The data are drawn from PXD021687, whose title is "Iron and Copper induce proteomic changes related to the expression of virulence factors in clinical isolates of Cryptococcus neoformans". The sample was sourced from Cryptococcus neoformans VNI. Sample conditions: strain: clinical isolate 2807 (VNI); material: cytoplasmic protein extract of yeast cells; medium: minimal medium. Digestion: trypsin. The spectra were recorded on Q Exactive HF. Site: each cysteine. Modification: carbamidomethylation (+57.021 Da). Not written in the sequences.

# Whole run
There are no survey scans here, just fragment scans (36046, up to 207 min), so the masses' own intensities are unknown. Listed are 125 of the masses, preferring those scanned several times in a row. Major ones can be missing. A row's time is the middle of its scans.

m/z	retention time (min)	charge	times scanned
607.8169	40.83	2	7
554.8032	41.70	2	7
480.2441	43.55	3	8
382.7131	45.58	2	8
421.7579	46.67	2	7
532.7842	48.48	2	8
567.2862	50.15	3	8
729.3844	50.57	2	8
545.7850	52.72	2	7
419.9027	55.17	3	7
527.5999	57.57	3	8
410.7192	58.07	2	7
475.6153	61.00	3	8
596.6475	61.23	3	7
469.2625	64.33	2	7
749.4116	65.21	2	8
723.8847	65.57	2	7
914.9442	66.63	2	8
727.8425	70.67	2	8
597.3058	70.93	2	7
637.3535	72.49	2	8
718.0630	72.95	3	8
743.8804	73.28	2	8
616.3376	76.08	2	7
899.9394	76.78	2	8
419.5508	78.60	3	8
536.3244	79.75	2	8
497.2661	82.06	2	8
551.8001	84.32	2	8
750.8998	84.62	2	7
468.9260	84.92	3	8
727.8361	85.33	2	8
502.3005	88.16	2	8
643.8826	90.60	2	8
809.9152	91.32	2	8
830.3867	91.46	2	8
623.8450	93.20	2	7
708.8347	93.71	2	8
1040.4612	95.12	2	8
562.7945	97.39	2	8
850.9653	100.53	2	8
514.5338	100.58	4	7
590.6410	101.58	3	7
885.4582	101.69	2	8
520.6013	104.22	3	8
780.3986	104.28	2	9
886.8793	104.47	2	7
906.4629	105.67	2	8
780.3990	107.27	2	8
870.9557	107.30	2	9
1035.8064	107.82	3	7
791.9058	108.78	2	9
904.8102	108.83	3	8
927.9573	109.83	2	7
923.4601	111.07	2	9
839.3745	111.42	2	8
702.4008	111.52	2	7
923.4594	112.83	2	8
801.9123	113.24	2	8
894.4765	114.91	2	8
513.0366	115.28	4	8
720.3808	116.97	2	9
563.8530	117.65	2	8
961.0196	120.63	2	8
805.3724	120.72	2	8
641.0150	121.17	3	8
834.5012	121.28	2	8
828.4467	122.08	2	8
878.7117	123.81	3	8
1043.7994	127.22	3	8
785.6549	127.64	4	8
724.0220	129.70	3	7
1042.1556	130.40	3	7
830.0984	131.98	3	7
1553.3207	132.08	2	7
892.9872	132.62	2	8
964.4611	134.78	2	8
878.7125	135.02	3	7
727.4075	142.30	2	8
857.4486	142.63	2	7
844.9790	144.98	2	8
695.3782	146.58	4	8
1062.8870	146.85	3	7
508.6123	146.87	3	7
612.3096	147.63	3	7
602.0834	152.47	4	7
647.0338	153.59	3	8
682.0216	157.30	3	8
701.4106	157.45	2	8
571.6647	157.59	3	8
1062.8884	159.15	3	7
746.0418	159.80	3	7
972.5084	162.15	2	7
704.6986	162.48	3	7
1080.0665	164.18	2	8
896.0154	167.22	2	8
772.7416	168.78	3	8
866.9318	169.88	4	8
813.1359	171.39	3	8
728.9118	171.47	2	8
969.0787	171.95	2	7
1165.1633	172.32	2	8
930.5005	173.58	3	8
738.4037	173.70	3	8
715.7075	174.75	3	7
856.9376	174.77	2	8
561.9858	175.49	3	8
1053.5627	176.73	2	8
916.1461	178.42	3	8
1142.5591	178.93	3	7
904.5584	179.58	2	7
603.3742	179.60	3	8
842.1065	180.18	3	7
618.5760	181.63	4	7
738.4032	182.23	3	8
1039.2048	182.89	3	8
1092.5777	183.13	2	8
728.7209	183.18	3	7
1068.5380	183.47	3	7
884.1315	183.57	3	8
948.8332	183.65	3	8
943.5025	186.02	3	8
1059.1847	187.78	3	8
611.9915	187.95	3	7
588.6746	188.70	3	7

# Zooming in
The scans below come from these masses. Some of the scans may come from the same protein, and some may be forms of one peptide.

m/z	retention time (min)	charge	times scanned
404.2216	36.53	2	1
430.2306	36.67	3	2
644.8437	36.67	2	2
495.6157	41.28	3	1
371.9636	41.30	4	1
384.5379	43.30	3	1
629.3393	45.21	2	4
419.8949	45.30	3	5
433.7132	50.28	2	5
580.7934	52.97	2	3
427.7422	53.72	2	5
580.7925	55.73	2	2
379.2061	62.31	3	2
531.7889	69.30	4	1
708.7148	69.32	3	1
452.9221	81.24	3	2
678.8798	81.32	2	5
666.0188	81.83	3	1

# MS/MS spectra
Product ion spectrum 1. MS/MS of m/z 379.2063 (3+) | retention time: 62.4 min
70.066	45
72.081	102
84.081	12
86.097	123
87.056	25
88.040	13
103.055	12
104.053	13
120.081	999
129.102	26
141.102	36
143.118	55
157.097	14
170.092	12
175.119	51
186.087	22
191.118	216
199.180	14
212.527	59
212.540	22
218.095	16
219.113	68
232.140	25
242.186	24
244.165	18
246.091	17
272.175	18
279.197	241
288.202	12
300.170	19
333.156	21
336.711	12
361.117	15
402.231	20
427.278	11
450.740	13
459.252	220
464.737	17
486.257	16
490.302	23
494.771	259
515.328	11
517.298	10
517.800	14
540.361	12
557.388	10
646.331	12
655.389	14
Best candidate: FANMDIRLR
Assignment confidence: near certain, 99%
Protein: Small subunit ribosomal protein S16 (CNAG_03780, J9VFY8)
Annotation: immonium F (120.081); y8²⁺ (494.771); y4²⁺ (279.197); y7²⁺ (459.252); a2 (191.118); immonium L/I (86.097); b2 (219.113); y1 (175.119); immonium N (87.056); AN internal (186.087); b3 (333.156); y6²⁺ (402.231); NM internal (246.091); NM-CO internal (218.095); y8-NH3²⁺ (486.257); NMD internal (361.117); y5-NH3 (655.389); immonium M (104.053); immonium D (88.040); y7-NH3²⁺ (450.740); y2 (288.202); y4-NH3 (540.361); y5²⁺ (336.711); y3-NH3 (427.278); y4 (557.388)

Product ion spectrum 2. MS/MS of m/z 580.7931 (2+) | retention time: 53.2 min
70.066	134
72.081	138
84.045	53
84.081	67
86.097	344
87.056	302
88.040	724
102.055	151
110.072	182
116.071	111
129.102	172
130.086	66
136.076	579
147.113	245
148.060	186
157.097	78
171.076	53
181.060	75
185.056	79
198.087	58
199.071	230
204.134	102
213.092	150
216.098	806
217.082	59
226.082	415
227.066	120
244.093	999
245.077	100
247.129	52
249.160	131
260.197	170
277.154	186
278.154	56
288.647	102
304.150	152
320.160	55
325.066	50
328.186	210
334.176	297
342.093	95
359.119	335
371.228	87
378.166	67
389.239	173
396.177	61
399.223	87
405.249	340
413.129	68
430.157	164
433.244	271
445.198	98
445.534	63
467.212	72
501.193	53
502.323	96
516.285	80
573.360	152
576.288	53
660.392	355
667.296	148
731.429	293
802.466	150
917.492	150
Best candidate: NEDAASAIELK
Assignment confidence: near certain, 99%
Protein: Small subunit ribosomal protein S16 (CNAG_03780, J9VFY8)
Annotation: b2 (244.093); a2 (216.098); immonium D (88.040); b2-H2O (226.082); y6 (660.392); immonium L/I (86.097); b3 (359.119); a1 (87.056); y7 (731.429); y1 (147.113); y3 (389.239); y1-H2O (129.102); y2 (260.197); b4 (430.157); y5 (573.360); immonium E (102.055); y8 (802.466); y9 (917.492); b2-NH3 (227.066); ED internal (245.077); y4 (502.323); b3-NH3 (342.093); y3-H2O (371.228); b4-NH3 (413.129); immonium K-NH3 (84.081); y1-NH3 (130.086); ED-CO internal (217.082); b5 (501.193); immonium E-H2O (84.045)

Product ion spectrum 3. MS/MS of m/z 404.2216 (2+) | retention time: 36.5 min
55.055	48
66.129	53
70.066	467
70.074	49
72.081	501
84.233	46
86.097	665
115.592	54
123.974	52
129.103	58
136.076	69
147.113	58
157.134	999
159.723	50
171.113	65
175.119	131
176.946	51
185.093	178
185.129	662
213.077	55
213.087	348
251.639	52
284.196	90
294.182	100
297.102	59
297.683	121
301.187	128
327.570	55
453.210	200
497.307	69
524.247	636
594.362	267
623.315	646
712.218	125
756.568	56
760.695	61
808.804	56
Best candidate: ALVAYDR
Assignment confidence: very likely, 90%
Protein: Small subunit ribosomal protein S16 (CNAG_03780, J9VFY8)
Annotation: a2 (157.134); immonium L/I (86.097); b2 (185.129); y5 (623.315); y4 (524.247); immonium V (72.081); y3 (453.210); y1 (175.119); b3 (284.196); immonium Y (136.076); VA internal (171.113)

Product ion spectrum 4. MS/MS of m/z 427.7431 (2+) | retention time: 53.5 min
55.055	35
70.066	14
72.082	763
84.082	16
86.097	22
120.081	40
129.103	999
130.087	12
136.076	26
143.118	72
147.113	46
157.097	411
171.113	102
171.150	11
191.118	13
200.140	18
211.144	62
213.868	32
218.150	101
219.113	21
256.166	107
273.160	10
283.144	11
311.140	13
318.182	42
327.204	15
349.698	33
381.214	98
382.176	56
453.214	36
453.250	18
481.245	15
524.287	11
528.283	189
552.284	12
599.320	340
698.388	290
Best candidate: GVVAFYAK
Assignment confidence: near certain, 99%
Protein: Small subunit ribosomal protein S16 (CNAG_03780, J9VFY8)
Annotation: a2 (129.103); immonium V (72.082); b2 (157.097); y5 (599.320); y6 (698.388); y4 (528.283); b3 (256.166); VA internal (171.113); y2 (218.150); y3 (381.214); VA-CO internal (143.118); AFY internal (382.176); y1 (147.113); VAF internal (318.182); immonium F (120.081); AFYA internal (453.214); y6²⁺ (349.698); immonium Y (136.076); AF internal (219.113); y2-H2O (200.140); immonium K-NH3 (84.082); b4 (327.204); VAFY internal (481.245); FY internal (311.140); AF-CO internal (191.118); y1-NH3 (130.087); FY-CO internal (283.144)

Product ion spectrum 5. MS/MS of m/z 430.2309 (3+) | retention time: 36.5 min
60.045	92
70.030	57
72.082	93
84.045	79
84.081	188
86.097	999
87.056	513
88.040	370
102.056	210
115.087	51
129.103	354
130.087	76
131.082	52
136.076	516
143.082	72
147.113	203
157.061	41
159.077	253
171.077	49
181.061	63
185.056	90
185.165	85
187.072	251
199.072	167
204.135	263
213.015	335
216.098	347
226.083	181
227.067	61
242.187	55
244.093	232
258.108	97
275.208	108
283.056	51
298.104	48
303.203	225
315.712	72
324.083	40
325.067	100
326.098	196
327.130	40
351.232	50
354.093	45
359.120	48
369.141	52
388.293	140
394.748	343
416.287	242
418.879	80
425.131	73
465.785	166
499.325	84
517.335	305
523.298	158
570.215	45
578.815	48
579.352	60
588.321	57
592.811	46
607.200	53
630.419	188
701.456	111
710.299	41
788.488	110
Against scan 2, the neutral mass is about 128.10 Da heavier. Shared peaks include that scan's b2, b3 and y1. Shifted by that mass: scan 2's y2 to 388.293 (y3 here), y3 to 517.335 (y4 here), y4 to 630.419 (y5 here), y5 to 701.456 (y6 here), y6 to 788.488 (y7 here).
Best candidate: NEDAASAIELKK
Assignment confidence: near certain, 99%
Protein: Small subunit ribosomal protein S16 (CNAG_03780, J9VFY8)
Annotation: immonium L/I (86.097); a1 (87.056); immonium D (88.040); y1-H2O (129.103); a2 (216.098); y7²⁺ (394.748); y4 (517.335); AS internal (159.077); DA internal (187.072); b2 (244.093); immonium E (102.056); y1 (147.113); y5 (630.419); immonium K-NH3 (84.081); b2-H2O (226.083); y9²⁺ (465.785); y10²⁺ (523.298); y3 (388.293); y6 (701.456); y7 (788.488); y2 (275.208); DAA internal (258.108); immonium S (60.045); y4-H2O (499.325); immonium E-H2O (84.045); y1-NH3 (130.087); AA internal (143.082); y5²⁺ (315.712); b2-NH3 (227.067); LK internal (242.187); AS-CO internal (131.082); AA-CO internal (115.087); y6²⁺ (351.232); b3 (359.120); y11-H2O²⁺ (578.815); b6-H2O (570.215)

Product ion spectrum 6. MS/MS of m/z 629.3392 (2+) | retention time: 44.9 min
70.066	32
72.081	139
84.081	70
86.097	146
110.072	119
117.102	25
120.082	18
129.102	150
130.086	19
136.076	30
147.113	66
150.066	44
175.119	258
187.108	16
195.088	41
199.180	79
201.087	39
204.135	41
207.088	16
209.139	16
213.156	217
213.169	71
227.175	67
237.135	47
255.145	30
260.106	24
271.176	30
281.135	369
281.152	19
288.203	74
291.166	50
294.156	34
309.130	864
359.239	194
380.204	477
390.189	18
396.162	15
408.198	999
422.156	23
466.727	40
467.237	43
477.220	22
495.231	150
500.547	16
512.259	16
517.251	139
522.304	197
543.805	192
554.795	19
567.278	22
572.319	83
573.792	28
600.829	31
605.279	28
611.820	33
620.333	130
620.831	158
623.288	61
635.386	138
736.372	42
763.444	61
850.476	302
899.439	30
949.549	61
Best candidate: GGGHVSQLYALR
Assignment confidence: near certain, 99%
Protein: Small subunit ribosomal protein S16 (CNAG_03780, J9VFY8)
Annotation: b5 (408.198); b4 (309.130); a5 (380.204); a4 (281.135); y7 (850.476); y1 (175.119); y4 (522.304); y3 (359.239); y9²⁺ (543.805); parent-H2O²⁺ 13C (620.831); b6 (495.231); immonium L/I (86.097); immonium V (72.081); y5 (635.386); parent-H2O²⁺ (620.333); immonium H (110.072); y10²⁺ (572.319); y2 (288.203); y6 (763.444); b7 (623.288); y8 (949.549); HV internal (237.135); a6 (467.237); b8 (736.372); GH internal (195.088); GHV internal (294.156); y11²⁺ (600.829); immonium Y (136.076); b9 (899.439); y2-NH3 (271.176); b7-H2O (605.279); b6-H2O (477.220); b5-H2O (390.189); HV-CO internal (209.139); VS internal (187.108)

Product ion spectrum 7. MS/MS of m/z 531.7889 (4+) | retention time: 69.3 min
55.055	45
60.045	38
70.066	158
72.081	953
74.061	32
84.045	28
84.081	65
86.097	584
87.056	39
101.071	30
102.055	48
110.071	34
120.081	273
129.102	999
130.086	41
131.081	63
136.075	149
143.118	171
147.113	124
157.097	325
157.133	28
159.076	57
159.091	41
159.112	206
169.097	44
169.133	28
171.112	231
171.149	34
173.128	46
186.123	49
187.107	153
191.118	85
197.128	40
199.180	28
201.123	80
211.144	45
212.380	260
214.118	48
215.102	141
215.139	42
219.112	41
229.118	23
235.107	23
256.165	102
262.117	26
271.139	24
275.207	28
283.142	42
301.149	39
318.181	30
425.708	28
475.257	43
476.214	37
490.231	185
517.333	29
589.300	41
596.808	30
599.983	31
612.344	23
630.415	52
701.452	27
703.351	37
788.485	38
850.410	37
Against scan 5, the neutral mass is about 835.46 Da heavier. Shared peaks include scan 5's y1, y2, y4, y5, y6 and y7.
Best candidate: GVVAFYAKNEDAASAIELKK
Assignment confidence: very likely, 90%
Protein: Small subunit ribosomal protein S16 (CNAG_03780, J9VFY8)
Annotation: a2 (129.102); immonium V (72.081); immonium L/I (86.097); b2 (157.097); immonium F (120.081); VA internal (171.112); VA-CO internal (143.118); immonium Y (136.075); y1 (147.113); b3 (256.165); AF-CO internal (191.118); immonium K-NH3 (84.081); AS-CO internal (131.081); AS internal (159.076); y5 (630.415); immonium E (102.055); y1-NH3 (130.086); AF internal (219.112); immonium N (87.056); AASA internal (301.149); immonium S (60.045); y7 (788.485); y1²⁺ (74.061); y16³⁺ (599.983); VAF internal (318.181); y4 (517.333); immonium E-H2O (84.045); y2 (275.207); y6 (701.452); YA internal (235.107)
Further peaks fit a co-eluting peptide: VDFNVPMDK, charge 2, m/z 532.76; its peaks: b2 (215.102); b4 (476.214); y4 (490.231); y5 (589.300); y7 (850.410)

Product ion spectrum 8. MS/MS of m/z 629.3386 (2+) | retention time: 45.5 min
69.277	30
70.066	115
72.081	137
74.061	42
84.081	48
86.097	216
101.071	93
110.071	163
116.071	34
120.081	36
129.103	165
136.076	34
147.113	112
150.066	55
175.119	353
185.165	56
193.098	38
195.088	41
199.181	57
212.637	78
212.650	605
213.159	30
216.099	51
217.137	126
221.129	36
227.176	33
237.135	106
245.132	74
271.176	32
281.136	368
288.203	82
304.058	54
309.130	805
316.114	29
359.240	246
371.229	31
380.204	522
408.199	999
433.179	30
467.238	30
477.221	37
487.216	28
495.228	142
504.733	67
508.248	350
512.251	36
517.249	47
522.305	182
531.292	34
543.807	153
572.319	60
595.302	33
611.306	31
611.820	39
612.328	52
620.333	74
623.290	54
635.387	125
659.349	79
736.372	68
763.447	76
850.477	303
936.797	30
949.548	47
The same precursor as scan 6. The peaks in common include that scan's y3, y4, y5, y6, y7, y8, y9²⁺ and y10²⁺.
Best candidate: GGGHVSQLYALR
Assignment confidence: near certain, 99%
Protein: Small subunit ribosomal protein S16 (CNAG_03780, J9VFY8)
Annotation: b5 (408.199); b4 (309.130); a5 (380.204); a4 (281.136); y1 (175.119); y7 (850.477); y3 (359.240); immonium L/I (86.097); y4 (522.305); immonium H (110.071); y9²⁺ (543.807); b6 (495.228); immonium V (72.081); y5 (635.387); HV internal (237.135); immonium Q (101.071); y2 (288.203); y6 (763.447); parent-H2O²⁺ (620.333); b8 (736.372); y10²⁺ (572.319); b7 (623.290); SQ internal (216.099); y8 (949.548); GH internal (195.088); b6-H2O (477.221); immonium Y (136.076); y2-NH3 (271.176); a6 (467.238)

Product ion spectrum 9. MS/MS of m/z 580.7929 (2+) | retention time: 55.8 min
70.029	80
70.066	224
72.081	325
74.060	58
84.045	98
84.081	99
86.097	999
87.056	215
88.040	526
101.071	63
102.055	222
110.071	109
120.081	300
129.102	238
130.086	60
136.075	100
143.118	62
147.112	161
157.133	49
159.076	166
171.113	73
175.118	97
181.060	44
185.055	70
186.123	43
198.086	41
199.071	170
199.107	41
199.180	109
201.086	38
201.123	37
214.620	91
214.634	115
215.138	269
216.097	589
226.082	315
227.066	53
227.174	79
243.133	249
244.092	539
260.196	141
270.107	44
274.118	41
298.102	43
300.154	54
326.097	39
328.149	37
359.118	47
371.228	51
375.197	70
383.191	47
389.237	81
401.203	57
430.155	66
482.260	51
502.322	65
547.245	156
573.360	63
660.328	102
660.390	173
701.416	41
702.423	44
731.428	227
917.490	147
Same precursor as scan 2, but 3 min later. Shared peaks include scan 2's y1, y2, y3, y4, y5, y6, y7 and y9.
Best candidate: NEDAASAIELK
Assignment confidence: near certain, 99%
Protein: Small subunit ribosomal protein S16 (CNAG_03780, J9VFY8)
Annotation: immonium L/I (86.097); a2 (216.097); b2 (244.092); immonium D (88.040); b2-H2O (226.082); IE-CO internal (215.138); IE internal (243.133); y1-H2O (129.102); y7 (731.428); immonium E (102.055); a1 (87.056); y6 (660.390); AS internal (159.076); y1 (147.112); y9 (917.490); y2 (260.196); immonium K-NH3 (84.081); immonium E-H2O (84.045); y3 (389.237); b4 (430.155); y4 (502.322); y5 (573.360); y1-NH3 (130.086); SAIE internal (401.203); b2-NH3 (227.066); y3-H2O (371.228); b3 (359.118)

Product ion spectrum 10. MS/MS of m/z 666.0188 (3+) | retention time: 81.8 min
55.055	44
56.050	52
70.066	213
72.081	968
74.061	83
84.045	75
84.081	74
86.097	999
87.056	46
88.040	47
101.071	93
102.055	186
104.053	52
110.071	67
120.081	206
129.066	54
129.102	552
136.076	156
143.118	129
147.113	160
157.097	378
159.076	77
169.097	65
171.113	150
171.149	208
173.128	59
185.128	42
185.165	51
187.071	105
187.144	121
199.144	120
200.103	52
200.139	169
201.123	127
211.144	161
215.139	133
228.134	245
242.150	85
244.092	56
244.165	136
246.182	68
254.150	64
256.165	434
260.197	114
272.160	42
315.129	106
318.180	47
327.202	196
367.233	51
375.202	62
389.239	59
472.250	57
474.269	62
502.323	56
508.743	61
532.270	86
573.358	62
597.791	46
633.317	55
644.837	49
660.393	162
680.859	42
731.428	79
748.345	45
Against scan 7, the neutral mass is about 128.09 Da lighter. The peaks in common include scan 7's b2, b3, y1 and y1²⁺. Moved by the same mass: scan 7's y4 to 389.239 (y3 here), y5 to 502.323 (y4 here), y6 to 573.358 (y5 here), y7 to 660.393 (y6 here).
Best candidate: GVVAFYAKNEDAASAIELK
Assignment confidence: near certain, 99%
Protein: Small subunit ribosomal protein S16 (CNAG_03780, J9VFY8)
Annotation: immonium L/I (86.097); immonium V (72.081); a2 (129.102); b3 (256.165); b2 (157.097); VV-CO internal (171.149); immonium F (120.081); b4 (327.202); immonium E (102.055); AK internal (200.139); y6 (660.393); y1 (147.113); immonium Y (136.076); VA internal (171.113); VA-CO internal (143.118); VV internal (199.144); y2 (260.197); DA internal (187.071); y1²⁺ (74.061); y7 (731.428); AS internal (159.076); immonium E-H2O (84.045); immonium K-NH3 (84.081); SAI-H2O internal (254.150); y5 (573.358); b5 (474.269); y3 (389.239); y4 (502.323); NE internal (244.092); b12²⁺ (633.317); y12²⁺ (644.837); immonium D (88.040); VAF internal (318.180); b11²⁺ (597.791); immonium N (87.056); SAI internal (272.160); AI internal (185.128)

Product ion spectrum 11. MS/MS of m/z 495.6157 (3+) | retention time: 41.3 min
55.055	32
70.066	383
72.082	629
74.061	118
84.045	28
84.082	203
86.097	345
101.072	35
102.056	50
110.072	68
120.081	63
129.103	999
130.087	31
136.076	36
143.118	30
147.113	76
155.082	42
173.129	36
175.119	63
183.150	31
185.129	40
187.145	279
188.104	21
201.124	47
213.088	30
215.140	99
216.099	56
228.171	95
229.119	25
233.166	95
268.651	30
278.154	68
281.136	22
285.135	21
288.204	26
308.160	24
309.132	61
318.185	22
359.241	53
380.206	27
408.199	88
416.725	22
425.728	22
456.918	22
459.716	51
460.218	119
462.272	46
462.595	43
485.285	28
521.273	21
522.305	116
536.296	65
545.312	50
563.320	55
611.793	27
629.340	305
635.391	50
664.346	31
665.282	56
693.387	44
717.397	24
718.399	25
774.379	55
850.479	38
Against scan 6, this peptide measures about 227.16 Da heavier. Shared peaks include scan 6's y1, y2, y3, y4, y5 and y7. Shifted by that mass: scan 6's b4 to 536.296 (b6 here).
Best candidate: VKGGGHVSQLYALR
Assignment confidence: near certain, 99%
Protein: Small subunit ribosomal protein S16 (CNAG_03780, J9VFY8)
Annotation: immonium V (72.082); immonium L/I (86.097); y12²⁺ (629.340); immonium K-NH3 (84.082); y4 (522.305); b2 (228.171); immonium H (110.072); b6 (536.296); y1 (175.119); GGGH internal (309.132); y3 (359.241); y5 (635.391); y13²⁺ (693.387); y13³⁺ (462.595); y7 (850.479); immonium Y (136.076); immonium Q (101.072); b6²⁺ (268.651); immonium Q-NH3 (84.045); y2 (288.204); b7²⁺ (318.185); b9-H2O²⁺ (416.725); b9²⁺ (425.728)
Further peaks fit a co-eluting peptide: KVYATPGVEEEMK, charge 3, m/z 494.25; its peaks: y1 (147.113); y2 (278.154); b4 (462.272); b5 (563.320); y5 (665.282); b7 (717.397)

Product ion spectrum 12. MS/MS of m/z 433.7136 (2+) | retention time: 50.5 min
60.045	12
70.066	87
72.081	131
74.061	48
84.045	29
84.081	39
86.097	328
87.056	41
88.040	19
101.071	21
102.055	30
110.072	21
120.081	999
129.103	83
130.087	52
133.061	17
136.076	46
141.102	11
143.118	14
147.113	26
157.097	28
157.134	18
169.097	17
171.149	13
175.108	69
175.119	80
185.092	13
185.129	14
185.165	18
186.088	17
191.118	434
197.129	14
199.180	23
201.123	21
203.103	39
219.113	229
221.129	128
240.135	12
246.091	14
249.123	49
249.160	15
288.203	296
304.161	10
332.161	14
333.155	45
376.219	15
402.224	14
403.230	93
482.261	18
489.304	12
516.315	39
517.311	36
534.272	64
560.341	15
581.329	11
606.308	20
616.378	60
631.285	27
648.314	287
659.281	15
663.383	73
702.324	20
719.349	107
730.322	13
Against scan 1, the neutral mass is about 269.18 Da lighter. The peaks in common include that scan's b2, b3, y1 and y2.
Best candidate: FANMDIR
Assignment confidence: near certain, 99%
Protein: Small subunit ribosomal protein S16 (CNAG_03780, J9VFY8)
Annotation: immonium F (120.081); a2 (191.118); immonium L/I (86.097); y2 (288.203); y5 (648.314); b2 (219.113); y6 (719.349); y3 (403.230); y1 (175.119); y4 (534.272); b3 (333.155); immonium N (87.056); y5-NH3 (631.285); y6-NH3 (702.324); immonium D (88.040); AN internal (186.088); NM internal (246.091)

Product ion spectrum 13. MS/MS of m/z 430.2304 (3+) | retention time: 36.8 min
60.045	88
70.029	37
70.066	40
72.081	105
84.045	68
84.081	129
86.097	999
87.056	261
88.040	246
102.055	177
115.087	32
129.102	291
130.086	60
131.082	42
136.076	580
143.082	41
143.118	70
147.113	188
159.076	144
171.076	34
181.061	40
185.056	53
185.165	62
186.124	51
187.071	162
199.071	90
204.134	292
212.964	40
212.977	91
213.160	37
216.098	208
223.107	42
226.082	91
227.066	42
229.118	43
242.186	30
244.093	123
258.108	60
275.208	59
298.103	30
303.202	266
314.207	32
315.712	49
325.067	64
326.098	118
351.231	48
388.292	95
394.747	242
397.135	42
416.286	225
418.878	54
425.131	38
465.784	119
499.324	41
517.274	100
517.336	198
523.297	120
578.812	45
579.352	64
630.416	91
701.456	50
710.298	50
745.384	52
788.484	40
The same precursor as scan 5 and at about the same time. Shared peaks include that scan's y5, y5²⁺, y6, y6²⁺, y7, y7²⁺, y9²⁺ and y10²⁺.
Best candidate: NEDAASAIELKK
Assignment confidence: near certain, 99%
Protein: Small subunit ribosomal protein S16 (CNAG_03780, J9VFY8)
Annotation: immonium L/I (86.097); y1-H2O (129.102); a1 (87.056); immonium D (88.040); y7²⁺ (394.747); a2 (216.098); y4 (517.336); y1 (147.113); immonium E (102.055); DA internal (187.071); AS internal (159.076); immonium K-NH3 (84.081); b2 (244.093); y10²⁺ (523.297); y9²⁺ (465.784); y3 (388.292); y5 (630.416); b2-H2O (226.082); immonium S (60.045); immonium E-H2O (84.045); DAA internal (258.108); y1-NH3 (130.086); y2 (275.208); y6 (701.456); y5²⁺ (315.712); y6²⁺ (351.231); y11-H2O²⁺ (578.812); AS-CO internal (131.082); b2-NH3 (227.066); AA internal (143.082); y4-H2O (499.324); y7 (788.484); AA-CO internal (115.087); LK internal (242.186)

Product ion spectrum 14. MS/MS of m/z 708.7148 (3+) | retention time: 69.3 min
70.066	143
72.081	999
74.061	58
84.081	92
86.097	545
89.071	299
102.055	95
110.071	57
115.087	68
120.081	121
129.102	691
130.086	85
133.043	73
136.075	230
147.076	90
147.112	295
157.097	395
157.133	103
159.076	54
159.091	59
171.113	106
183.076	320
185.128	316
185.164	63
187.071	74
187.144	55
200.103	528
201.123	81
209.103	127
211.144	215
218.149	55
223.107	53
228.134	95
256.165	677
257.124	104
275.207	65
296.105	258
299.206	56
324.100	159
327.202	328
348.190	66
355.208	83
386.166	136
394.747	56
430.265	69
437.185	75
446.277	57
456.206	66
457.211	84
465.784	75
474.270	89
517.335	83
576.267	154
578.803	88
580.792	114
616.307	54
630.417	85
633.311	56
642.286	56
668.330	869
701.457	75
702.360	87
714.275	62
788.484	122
The same neutral mass as scan 7, at another charge and at about the same time. The peaks in common include scan 7's b3, y1, y1²⁺, y2, y4, y5, y6 and y7.
Best candidate: GVVAFYAKNEDAASAIELKK
Assignment confidence: near certain, 99%
Protein: Small subunit ribosomal protein S16 (CNAG_03780, J9VFY8)
Annotation: immonium V (72.081); a2 (129.102); b3 (256.165); immonium L/I (86.097); b2 (157.097); b4 (327.202); AI internal (185.128); y1 (147.112); immonium Y (136.075); y7 (788.484); immonium F (120.081); VA internal (171.113); AI-CO internal (157.133); immonium E (102.055); immonium K-NH3 (84.081); b5 (474.270); y1-NH3 (130.086); y5 (630.417); y4 (517.335); y6 (701.457); y9²⁺ (465.784); DA internal (187.071); y8²⁺ (430.265); y2 (275.207); y1²⁺ (74.061); a5 (446.277); y7²⁺ (394.747); a4 (299.206); b12²⁺ (633.311); AS internal (159.076)

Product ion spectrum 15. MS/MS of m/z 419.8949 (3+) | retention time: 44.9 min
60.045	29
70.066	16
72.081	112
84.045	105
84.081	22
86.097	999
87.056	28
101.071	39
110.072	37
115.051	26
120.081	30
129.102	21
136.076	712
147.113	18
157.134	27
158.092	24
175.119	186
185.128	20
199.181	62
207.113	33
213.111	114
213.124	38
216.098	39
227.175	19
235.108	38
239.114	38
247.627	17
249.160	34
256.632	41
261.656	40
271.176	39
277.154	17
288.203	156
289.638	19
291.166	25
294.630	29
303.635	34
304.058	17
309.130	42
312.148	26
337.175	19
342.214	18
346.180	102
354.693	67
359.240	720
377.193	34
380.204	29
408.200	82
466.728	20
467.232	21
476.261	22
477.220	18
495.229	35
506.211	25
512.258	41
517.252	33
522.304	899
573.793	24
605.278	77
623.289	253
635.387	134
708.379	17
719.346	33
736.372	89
Same neutral mass as scan 8, in a different charge state. Shared peaks include scan 8's b6, b7, b8, y1, y2, y3, y4 and y5.
Best candidate: GGGHVSQLYALR
Assignment confidence: near certain, 99%
Protein: Small subunit ribosomal protein S16 (CNAG_03780, J9VFY8)
Annotation: immonium L/I (86.097); y4 (522.304); y3 (359.240); immonium Y (136.076); b7 (623.289); y1 (175.119); y2 (288.203); y5 (635.387); immonium V (72.081); immonium Q-NH3 (84.045); b8 (736.372); b5 (408.200); b7-H2O (605.278); b4 (309.130); y4²⁺ (261.656); immonium Q (101.071); SQ internal (216.098); y2-NH3 (271.176); YA internal (235.108); b6-H2O²⁺ (239.114); immonium H (110.072); b6 (495.229); LY-CO internal (249.160); b7-NH3²⁺ (303.635); b8-NH3 (719.346); YA-CO internal (207.113); immonium S (60.045); a5 (380.204); a2 (87.056); AL-CO internal (157.134); b2 (115.051); b7²⁺ (312.148); y1-NH3 (158.092); a6 (467.232); AL internal (185.128); b6-H2O (477.220); y3-NH3 (342.214); a8 (708.379); LY internal (277.154)

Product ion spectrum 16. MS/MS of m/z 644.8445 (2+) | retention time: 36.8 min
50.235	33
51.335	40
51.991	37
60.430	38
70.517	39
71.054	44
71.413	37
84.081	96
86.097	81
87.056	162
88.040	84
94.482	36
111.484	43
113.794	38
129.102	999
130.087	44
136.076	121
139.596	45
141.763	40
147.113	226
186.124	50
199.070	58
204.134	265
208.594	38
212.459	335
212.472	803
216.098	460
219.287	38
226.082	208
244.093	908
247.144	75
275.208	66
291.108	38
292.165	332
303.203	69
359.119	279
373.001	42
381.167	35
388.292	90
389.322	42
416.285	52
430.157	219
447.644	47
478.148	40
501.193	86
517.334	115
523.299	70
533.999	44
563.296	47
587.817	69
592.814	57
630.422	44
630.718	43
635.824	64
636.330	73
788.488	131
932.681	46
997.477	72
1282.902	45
The same neutral mass as scan 5, at another charge and at about the same time. Shared peaks include that scan's b3, y1, y2, y3, y4, y5, y7 and y10²⁺.
Best candidate: NEDAASAIELKK
Assignment confidence: very likely, 90%
Protein: Small subunit ribosomal protein S16 (CNAG_03780, J9VFY8)
Annotation: y1-H2O (129.102); b2 (244.093); a2 (216.098); b3 (359.119); y1 (147.113); b4 (430.157); b2-H2O (226.082); a1 (87.056); y7 (788.488); y4 (517.334); immonium K-NH3 (84.081); y3 (388.292); b5 (501.193); immonium D (88.040); immonium L/I (86.097); parent-NH3²⁺ (636.330); y10²⁺ (523.299); y11²⁺ (587.817); y2 (275.208); y5 (630.422); y1-NH3 (130.087)

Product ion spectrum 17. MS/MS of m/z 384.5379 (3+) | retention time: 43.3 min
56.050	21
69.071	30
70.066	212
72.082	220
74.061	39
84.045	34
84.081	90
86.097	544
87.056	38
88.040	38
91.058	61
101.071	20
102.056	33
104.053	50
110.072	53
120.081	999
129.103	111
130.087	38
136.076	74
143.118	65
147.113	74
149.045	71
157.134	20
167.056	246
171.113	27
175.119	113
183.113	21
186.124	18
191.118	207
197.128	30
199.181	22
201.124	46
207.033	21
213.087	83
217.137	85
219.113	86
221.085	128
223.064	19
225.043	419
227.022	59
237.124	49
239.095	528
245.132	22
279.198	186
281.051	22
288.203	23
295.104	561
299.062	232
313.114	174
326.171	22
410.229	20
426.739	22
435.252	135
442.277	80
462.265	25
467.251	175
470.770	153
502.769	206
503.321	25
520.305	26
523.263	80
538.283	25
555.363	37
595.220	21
Relative to scan 1, this peptide measures about 15.99 Da heavier. Recurring here: scan 1's b2, y1, y2 and y4²⁺. Moved by the same mass, divided by the ion's charge: scan 1's y6²⁺ to 410.229, y7²⁺ to 467.251, y8²⁺ to 502.769.
Best candidate: FANM[+15.9949]DIRLR
Assignment confidence: near certain, 99%
Protein: Small subunit ribosomal protein S16 (CNAG_03780, J9VFY8)
Annotation: immonium F (120.081); immonium L/I (86.097); a2 (191.118); y8²⁺ (502.769); y4²⁺ (279.198); y7²⁺ (467.251); y8-CH4SO²⁺ (470.770); y7-CH4SO²⁺ (435.252); y1 (175.119); b2 (219.113); immonium M (104.053); immonium N (87.056); immonium D (88.040); y2 (288.203); b5 (595.220); y6²⁺ (410.229)

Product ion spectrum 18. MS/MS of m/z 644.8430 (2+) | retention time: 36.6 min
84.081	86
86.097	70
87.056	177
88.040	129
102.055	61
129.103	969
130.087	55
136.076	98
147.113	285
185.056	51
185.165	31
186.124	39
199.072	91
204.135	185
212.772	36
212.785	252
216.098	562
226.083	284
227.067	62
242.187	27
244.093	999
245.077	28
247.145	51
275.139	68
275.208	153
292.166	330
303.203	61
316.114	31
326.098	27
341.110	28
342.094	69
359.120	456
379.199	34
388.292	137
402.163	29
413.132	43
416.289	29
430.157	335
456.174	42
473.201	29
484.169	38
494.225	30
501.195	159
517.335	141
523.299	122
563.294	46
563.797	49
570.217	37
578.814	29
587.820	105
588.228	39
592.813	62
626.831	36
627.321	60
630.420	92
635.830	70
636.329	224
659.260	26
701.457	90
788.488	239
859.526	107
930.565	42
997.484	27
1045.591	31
The same neutral mass as scan 5, in a different charge state and at about the same time. The peaks in common include that scan's y1, y2, y3, y4, y5, y6, y7 and y10²⁺.
Best candidate: NEDAASAIELKK
Assignment confidence: near certain, 99%
Protein: Small subunit ribosomal protein S16 (CNAG_03780, J9VFY8)
Annotation: b2 (244.093); y1-H2O (129.103); a2 (216.098); b3 (359.120); b4 (430.157); y1 (147.113); b2-H2O (226.083); y7 (788.488); parent-NH3²⁺ (636.329); a1 (87.056); b5 (501.195); y2 (275.208); y4 (517.335); y3 (388.292); immonium D (88.040); y10²⁺ (523.299); y8 (859.526); y11²⁺ (587.820); y5 (630.420); y6 (701.457); immonium K-NH3 (84.081); parent-H2O²⁺ (635.830); immonium L/I (86.097); b3-NH3 (342.094); b2-NH3 (227.067); immonium E (102.055); y1-NH3 (130.087); b4-NH3 (413.132); y9 (930.565); b6 (588.228); b5-NH3 (484.169); b6-H2O (570.217); y10 (1045.591); EDA internal (316.114); a4 (402.163); a5 (473.201); y11-H2O²⁺ (578.814); ED internal (245.077); b3-H2O (341.110); LK internal (242.187); b7 (659.260)

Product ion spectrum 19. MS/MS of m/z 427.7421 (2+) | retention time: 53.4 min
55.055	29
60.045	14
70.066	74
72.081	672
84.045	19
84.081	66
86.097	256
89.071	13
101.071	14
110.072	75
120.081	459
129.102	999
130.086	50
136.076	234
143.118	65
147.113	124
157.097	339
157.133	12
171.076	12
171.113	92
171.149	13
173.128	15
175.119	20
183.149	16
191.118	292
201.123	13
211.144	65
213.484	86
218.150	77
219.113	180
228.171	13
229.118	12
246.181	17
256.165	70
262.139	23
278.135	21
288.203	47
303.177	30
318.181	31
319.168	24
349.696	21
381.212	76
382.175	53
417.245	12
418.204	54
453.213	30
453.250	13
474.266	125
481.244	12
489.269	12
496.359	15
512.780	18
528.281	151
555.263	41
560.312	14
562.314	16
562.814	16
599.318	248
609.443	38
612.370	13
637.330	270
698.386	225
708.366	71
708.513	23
The same precursor as scan 4 and at about the same time. Recurring here: scan 4's b3, y1, y2, y3, y4, y5, y6 and y6²⁺.
Best candidate: GVVAFYAK
Assignment confidence: near certain, 99%
Protein: Small subunit ribosomal protein S16 (CNAG_03780, J9VFY8)
Annotation: a2 (129.102); immonium V (72.081); immonium F (120.081); b2 (157.097); AF-CO internal (191.118); b6 (637.330); y5 (599.318); immonium Y (136.076); y6 (698.386); AF internal (219.113); y4 (528.281); b5 (474.266); y1 (147.113); VA internal (171.113); y2 (218.150); y3 (381.212); b7 (708.366); b3 (256.165); immonium K-NH3 (84.081); VA-CO internal (143.118); AFY internal (382.175); y1-NH3 (130.086); VAF internal (318.181); AFYA internal (453.213); y6²⁺ (349.696); y2-NH3 (201.123); a3 (228.171); VAFY internal (481.244)
Further peaks fit a co-eluting peptide: GVVKDIIHDAGR, charge 3, m/z 427.24; its peaks: y1 (175.119); y3 (303.177); y4 (418.204); y5 (555.263); b6 (612.370)

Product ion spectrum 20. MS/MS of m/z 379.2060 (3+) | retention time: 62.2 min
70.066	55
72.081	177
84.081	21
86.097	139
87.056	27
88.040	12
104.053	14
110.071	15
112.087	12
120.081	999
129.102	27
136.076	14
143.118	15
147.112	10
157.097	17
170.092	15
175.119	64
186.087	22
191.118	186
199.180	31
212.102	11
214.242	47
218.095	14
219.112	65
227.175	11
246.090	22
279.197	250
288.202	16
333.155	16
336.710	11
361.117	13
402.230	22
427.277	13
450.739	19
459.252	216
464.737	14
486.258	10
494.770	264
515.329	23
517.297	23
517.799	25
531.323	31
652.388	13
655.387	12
The same precursor as scan 1 and at about the same time. Shared peaks include scan 1's b3, y1, y2, y4²⁺, y5²⁺, y6²⁺, y7²⁺ and y8²⁺.
Best candidate: FANMDIRLR
Assignment confidence: near certain, 99%
Protein: Small subunit ribosomal protein S16 (CNAG_03780, J9VFY8)
Annotation: immonium F (120.081); y8²⁺ (494.770); y4²⁺ (279.197); y7²⁺ (459.252); a2 (191.118); immonium L/I (86.097); b2 (219.112); y1 (175.119); immonium N (87.056); NM internal (246.090); AN internal (186.087); y6²⁺ (402.230); y7-NH3²⁺ (450.739); b3 (333.155); y2 (288.202); immonium M (104.053); NM-CO internal (218.095); y3-NH3 (427.277); NMD internal (361.117); immonium D (88.040); immonium R-NH3 (112.087); y5-NH3 (655.387); y5²⁺ (336.710); y8-NH3²⁺ (486.258)

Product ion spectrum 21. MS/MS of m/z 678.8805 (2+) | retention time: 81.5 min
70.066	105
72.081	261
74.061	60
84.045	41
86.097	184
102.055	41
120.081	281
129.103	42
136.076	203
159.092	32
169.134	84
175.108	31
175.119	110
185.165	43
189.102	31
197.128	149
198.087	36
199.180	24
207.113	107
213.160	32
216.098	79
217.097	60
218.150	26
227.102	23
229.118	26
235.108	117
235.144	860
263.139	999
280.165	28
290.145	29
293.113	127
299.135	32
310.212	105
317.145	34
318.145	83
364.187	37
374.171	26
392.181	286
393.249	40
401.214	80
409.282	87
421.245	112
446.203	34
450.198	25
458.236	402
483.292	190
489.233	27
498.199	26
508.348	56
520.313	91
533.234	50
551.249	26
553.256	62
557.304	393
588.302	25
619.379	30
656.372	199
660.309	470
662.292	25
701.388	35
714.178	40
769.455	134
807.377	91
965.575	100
Best candidate: VYEPVLVVGPER
Assignment confidence: near certain, 99%
Protein: Small subunit ribosomal protein S16 (CNAG_03780, J9VFY8)
Annotation: b2 (263.139); a2 (235.144); y4 (458.236); y5 (557.304); b3 (392.181); immonium V (72.081); immonium Y (136.076); y6 (656.372); y9²⁺ (483.292); immonium L/I (86.097); PV internal (197.128); y7 (769.455); YE internal (293.113); y1 (175.119); immonium P (70.066); PVL internal (310.212); y9 (965.575); PVLV internal (409.282); PV-CO internal (169.134); y3 (401.214); PVLVV internal (508.348); VL-CO internal (185.165); immonium E-H2O (84.045); immonium E (102.055); a3 (364.187); b6 (701.388); VL internal (213.160); b4 (489.233); b3-H2O (374.171); b5 (588.302); EP internal (227.102)

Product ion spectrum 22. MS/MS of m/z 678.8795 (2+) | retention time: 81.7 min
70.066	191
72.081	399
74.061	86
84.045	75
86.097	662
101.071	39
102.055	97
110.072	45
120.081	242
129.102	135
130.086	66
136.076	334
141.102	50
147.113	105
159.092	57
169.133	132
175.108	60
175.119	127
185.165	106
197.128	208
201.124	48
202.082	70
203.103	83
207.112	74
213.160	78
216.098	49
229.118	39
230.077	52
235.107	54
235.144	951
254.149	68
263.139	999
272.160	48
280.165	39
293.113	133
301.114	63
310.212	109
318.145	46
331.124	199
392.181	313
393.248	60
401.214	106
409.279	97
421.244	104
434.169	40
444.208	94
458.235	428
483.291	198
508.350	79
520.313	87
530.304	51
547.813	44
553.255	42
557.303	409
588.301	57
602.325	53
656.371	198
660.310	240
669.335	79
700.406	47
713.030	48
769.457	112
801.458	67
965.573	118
The same precursor as scan 21 and at about the same time. Shared peaks include that scan's y1, y3, y4, y5, y6, y7, y9 and y9²⁺.
Best candidate: VYEPVLVVGPER
Assignment confidence: near certain, 99%
Protein: Small subunit ribosomal protein S16 (CNAG_03780, J9VFY8)
Annotation: b2 (263.139); a2 (235.144); immonium L/I (86.097); y4 (458.235); y5 (557.303); immonium V (72.081); immonium Y (136.076); b3 (392.181); PV internal (197.128); y6 (656.371); y9²⁺ (483.291); immonium P (70.066); YE internal (293.113); PV-CO internal (169.133); y1 (175.119); y9 (965.573); y7 (769.457); PVL internal (310.212); y3 (401.214); VL-CO internal (185.165); immonium E (102.055); PVLV internal (409.279); PVLVV internal (508.350); VL internal (213.160); immonium E-H2O (84.045); VGP internal (254.149); b5 (588.301); y10²⁺ (547.813)

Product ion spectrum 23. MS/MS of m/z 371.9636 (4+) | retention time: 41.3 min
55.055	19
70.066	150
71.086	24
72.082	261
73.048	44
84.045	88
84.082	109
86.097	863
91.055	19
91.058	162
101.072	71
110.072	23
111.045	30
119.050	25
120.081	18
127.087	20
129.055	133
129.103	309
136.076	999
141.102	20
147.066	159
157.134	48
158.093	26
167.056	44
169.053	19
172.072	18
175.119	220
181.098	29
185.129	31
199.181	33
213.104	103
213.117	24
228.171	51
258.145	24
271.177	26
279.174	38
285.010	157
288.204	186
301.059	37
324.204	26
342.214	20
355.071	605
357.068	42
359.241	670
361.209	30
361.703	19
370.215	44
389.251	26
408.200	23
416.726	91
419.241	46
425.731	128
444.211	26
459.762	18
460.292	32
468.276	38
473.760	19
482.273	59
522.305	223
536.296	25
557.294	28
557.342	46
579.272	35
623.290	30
Same neutral mass as scan 11, in a different charge state and at about the same time. Recurring here: scan 11's b2, b6, b9²⁺, y1, y2, y3 and y4.
Best candidate: VKGGGHVSQLYALR
Assignment confidence: near certain, 99%
Protein: Small subunit ribosomal protein S16 (CNAG_03780, J9VFY8)
Annotation: immonium Y (136.076); immonium L/I (86.097); y3 (359.241); immonium V (72.082); y4 (522.305); y1 (175.119); y2 (288.204); b9²⁺ (425.731); immonium K-NH3 (84.082); b9-H2O²⁺ (416.726); immonium Q-NH3 (84.045); immonium Q (101.072); b10²⁺ (482.273); b2 (228.171); AL-CO internal (157.134); AL internal (185.129); y1-NH3 (158.093); y2-NH3 (271.177); b4-H2O (324.204); b6 (536.296); immonium H (110.072); b4 (342.214); b8²⁺ (361.703); b10-NH3²⁺ (473.760); GGG internal (172.072)
Further peaks fit a co-eluting peptide: KDEALPALTR, charge 3, m/z 371.88; its peaks: y3 (389.251); b4 (444.211); y4 (460.292); b5 (557.294); y5 (557.342)

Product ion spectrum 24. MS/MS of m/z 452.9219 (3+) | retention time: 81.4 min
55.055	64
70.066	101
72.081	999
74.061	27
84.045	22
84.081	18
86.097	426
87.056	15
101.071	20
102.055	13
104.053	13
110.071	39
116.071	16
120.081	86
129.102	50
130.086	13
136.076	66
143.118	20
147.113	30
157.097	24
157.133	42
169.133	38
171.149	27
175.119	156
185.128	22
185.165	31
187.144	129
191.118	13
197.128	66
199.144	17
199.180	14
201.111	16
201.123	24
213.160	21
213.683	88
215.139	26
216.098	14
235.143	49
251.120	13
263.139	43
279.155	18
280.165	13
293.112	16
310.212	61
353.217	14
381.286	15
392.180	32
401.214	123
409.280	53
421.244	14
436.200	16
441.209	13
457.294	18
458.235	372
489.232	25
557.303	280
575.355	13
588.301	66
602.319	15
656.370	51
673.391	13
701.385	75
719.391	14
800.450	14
Same neutral mass as scan 22, at another charge and at about the same time. The peaks in common include scan 22's b2, b3, b5, y1, y3, y4, y5 and y6.
Best candidate: VYEPVLVVGPER
Assignment confidence: near certain, 99%
Protein: Small subunit ribosomal protein S16 (CNAG_03780, J9VFY8)
Annotation: immonium V (72.081); immonium L/I (86.097); y4 (458.235); y5 (557.303); y1 (175.119); y3 (401.214); immonium P (70.066); b6 (701.385); b5 (588.301); immonium Y (136.076); PV internal (197.128); PVL internal (310.212); PVLV internal (409.280); y6 (656.370); VG-CO internal (129.102); a2 (235.143); b2 (263.139); PV-CO internal (169.133); b3 (392.180); VL-CO internal (185.165); VV-CO internal (171.149); b4 (489.232); VG internal (157.097); immonium E-H2O (84.045); VL internal (213.160); y5²⁺ (279.155); VV internal (199.144); YE internal (293.112); y3²⁺ (201.111); b7 (800.450); VVGP internal (353.217); immonium E (102.055); a6 (673.391); y4-NH3 (441.209)

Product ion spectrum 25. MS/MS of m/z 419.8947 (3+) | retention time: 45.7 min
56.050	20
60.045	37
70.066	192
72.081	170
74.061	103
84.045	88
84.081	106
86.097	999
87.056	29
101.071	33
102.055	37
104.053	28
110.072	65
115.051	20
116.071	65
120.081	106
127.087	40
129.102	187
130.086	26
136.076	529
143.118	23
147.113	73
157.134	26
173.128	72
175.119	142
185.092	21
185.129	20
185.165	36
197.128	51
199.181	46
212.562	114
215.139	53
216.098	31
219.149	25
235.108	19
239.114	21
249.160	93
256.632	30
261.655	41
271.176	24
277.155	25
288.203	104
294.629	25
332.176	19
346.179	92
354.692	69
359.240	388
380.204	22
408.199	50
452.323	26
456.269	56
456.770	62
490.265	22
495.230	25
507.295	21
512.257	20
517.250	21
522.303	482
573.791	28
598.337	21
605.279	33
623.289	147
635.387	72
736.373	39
Same neutral mass as scan 8, in a different charge state and at about the same time. Recurring here: scan 8's b6, b7, b8, y1, y2, y3, y4 and y5.
Best candidate: GGGHVSQLYALR
Assignment confidence: near certain, 99%
Protein: Small subunit ribosomal protein S16 (CNAG_03780, J9VFY8)
Annotation: immonium L/I (86.097); immonium Y (136.076); y4 (522.303); y3 (359.240); immonium V (72.081); b7 (623.289); y1 (175.119); y2 (288.203); LY-CO internal (249.160); immonium Q-NH3 (84.045); y5 (635.387); immonium H (110.072); b5 (408.199); y4²⁺ (261.655); b8 (736.373); immonium S (60.045); b7-H2O (605.279); immonium Q (101.071); SQ internal (216.098); a2 (87.056); AL-CO internal (157.134); LY internal (277.155); b6 (495.230); y2-NH3 (271.176); a5 (380.204); b6-H2O²⁺ (239.114); b2 (115.051); AL internal (185.129); YA internal (235.108)

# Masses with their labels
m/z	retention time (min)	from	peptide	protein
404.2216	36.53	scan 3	ALVAYDR	Small subunit ribosomal protein S16 (J9VFY8)
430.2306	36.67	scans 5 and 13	NEDAASAIELKK	Small subunit ribosomal protein S16 (J9VFY8)
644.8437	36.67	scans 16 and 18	NEDAASAIELKK	Small subunit ribosomal protein S16 (J9VFY8)
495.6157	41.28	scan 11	VKGGGHVSQLYALR	Small subunit ribosomal protein S16 (J9VFY8)
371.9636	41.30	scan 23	VKGGGHVSQLYALR	Small subunit ribosomal protein S16 (J9VFY8)
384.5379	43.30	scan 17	FANM[+15.9949]DIRLR	Small subunit ribosomal protein S16 (J9VFY8)
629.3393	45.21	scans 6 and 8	GGGHVSQLYALR	Small subunit ribosomal protein S16 (J9VFY8)
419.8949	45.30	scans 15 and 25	GGGHVSQLYALR	Small subunit ribosomal protein S16 (J9VFY8)
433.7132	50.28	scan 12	FANMDIR	Small subunit ribosomal protein S16 (J9VFY8)
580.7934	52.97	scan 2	NEDAASAIELK	Small subunit ribosomal protein S16 (J9VFY8)
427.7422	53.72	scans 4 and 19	GVVAFYAK	Small subunit ribosomal protein S16 (J9VFY8)
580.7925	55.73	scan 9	NEDAASAIELK	Small subunit ribosomal protein S16 (J9VFY8)
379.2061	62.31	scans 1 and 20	FANMDIRLR	Small subunit ribosomal protein S16 (J9VFY8)
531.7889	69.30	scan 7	GVVAFYAKNEDAASAIELKK	Small subunit ribosomal protein S16 (J9VFY8)
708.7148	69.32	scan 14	GVVAFYAKNEDAASAIELKK	Small subunit ribosomal protein S16 (J9VFY8)
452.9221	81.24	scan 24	VYEPVLVVGPER	Small subunit ribosomal protein S16 (J9VFY8)
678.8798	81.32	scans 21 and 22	VYEPVLVVGPER	Small subunit ribosomal protein S16 (J9VFY8)
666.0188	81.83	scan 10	GVVAFYAKNEDAASAIELK	Small subunit ribosomal protein S16 (J9VFY8)

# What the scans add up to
- Scans 1, 2, 3, 4, 5, 6, 7, 8, 9, 10, 11, 12, 13, 14, 15, 16, 17, 18, 19, 20, 21, 22, 23, 24 and 25: 11 peptides of Small subunit ribosomal protein S16 (CNAG_03780, J9VFY8). These scans cover residues 45-79 and 85-111 of its 140 residues.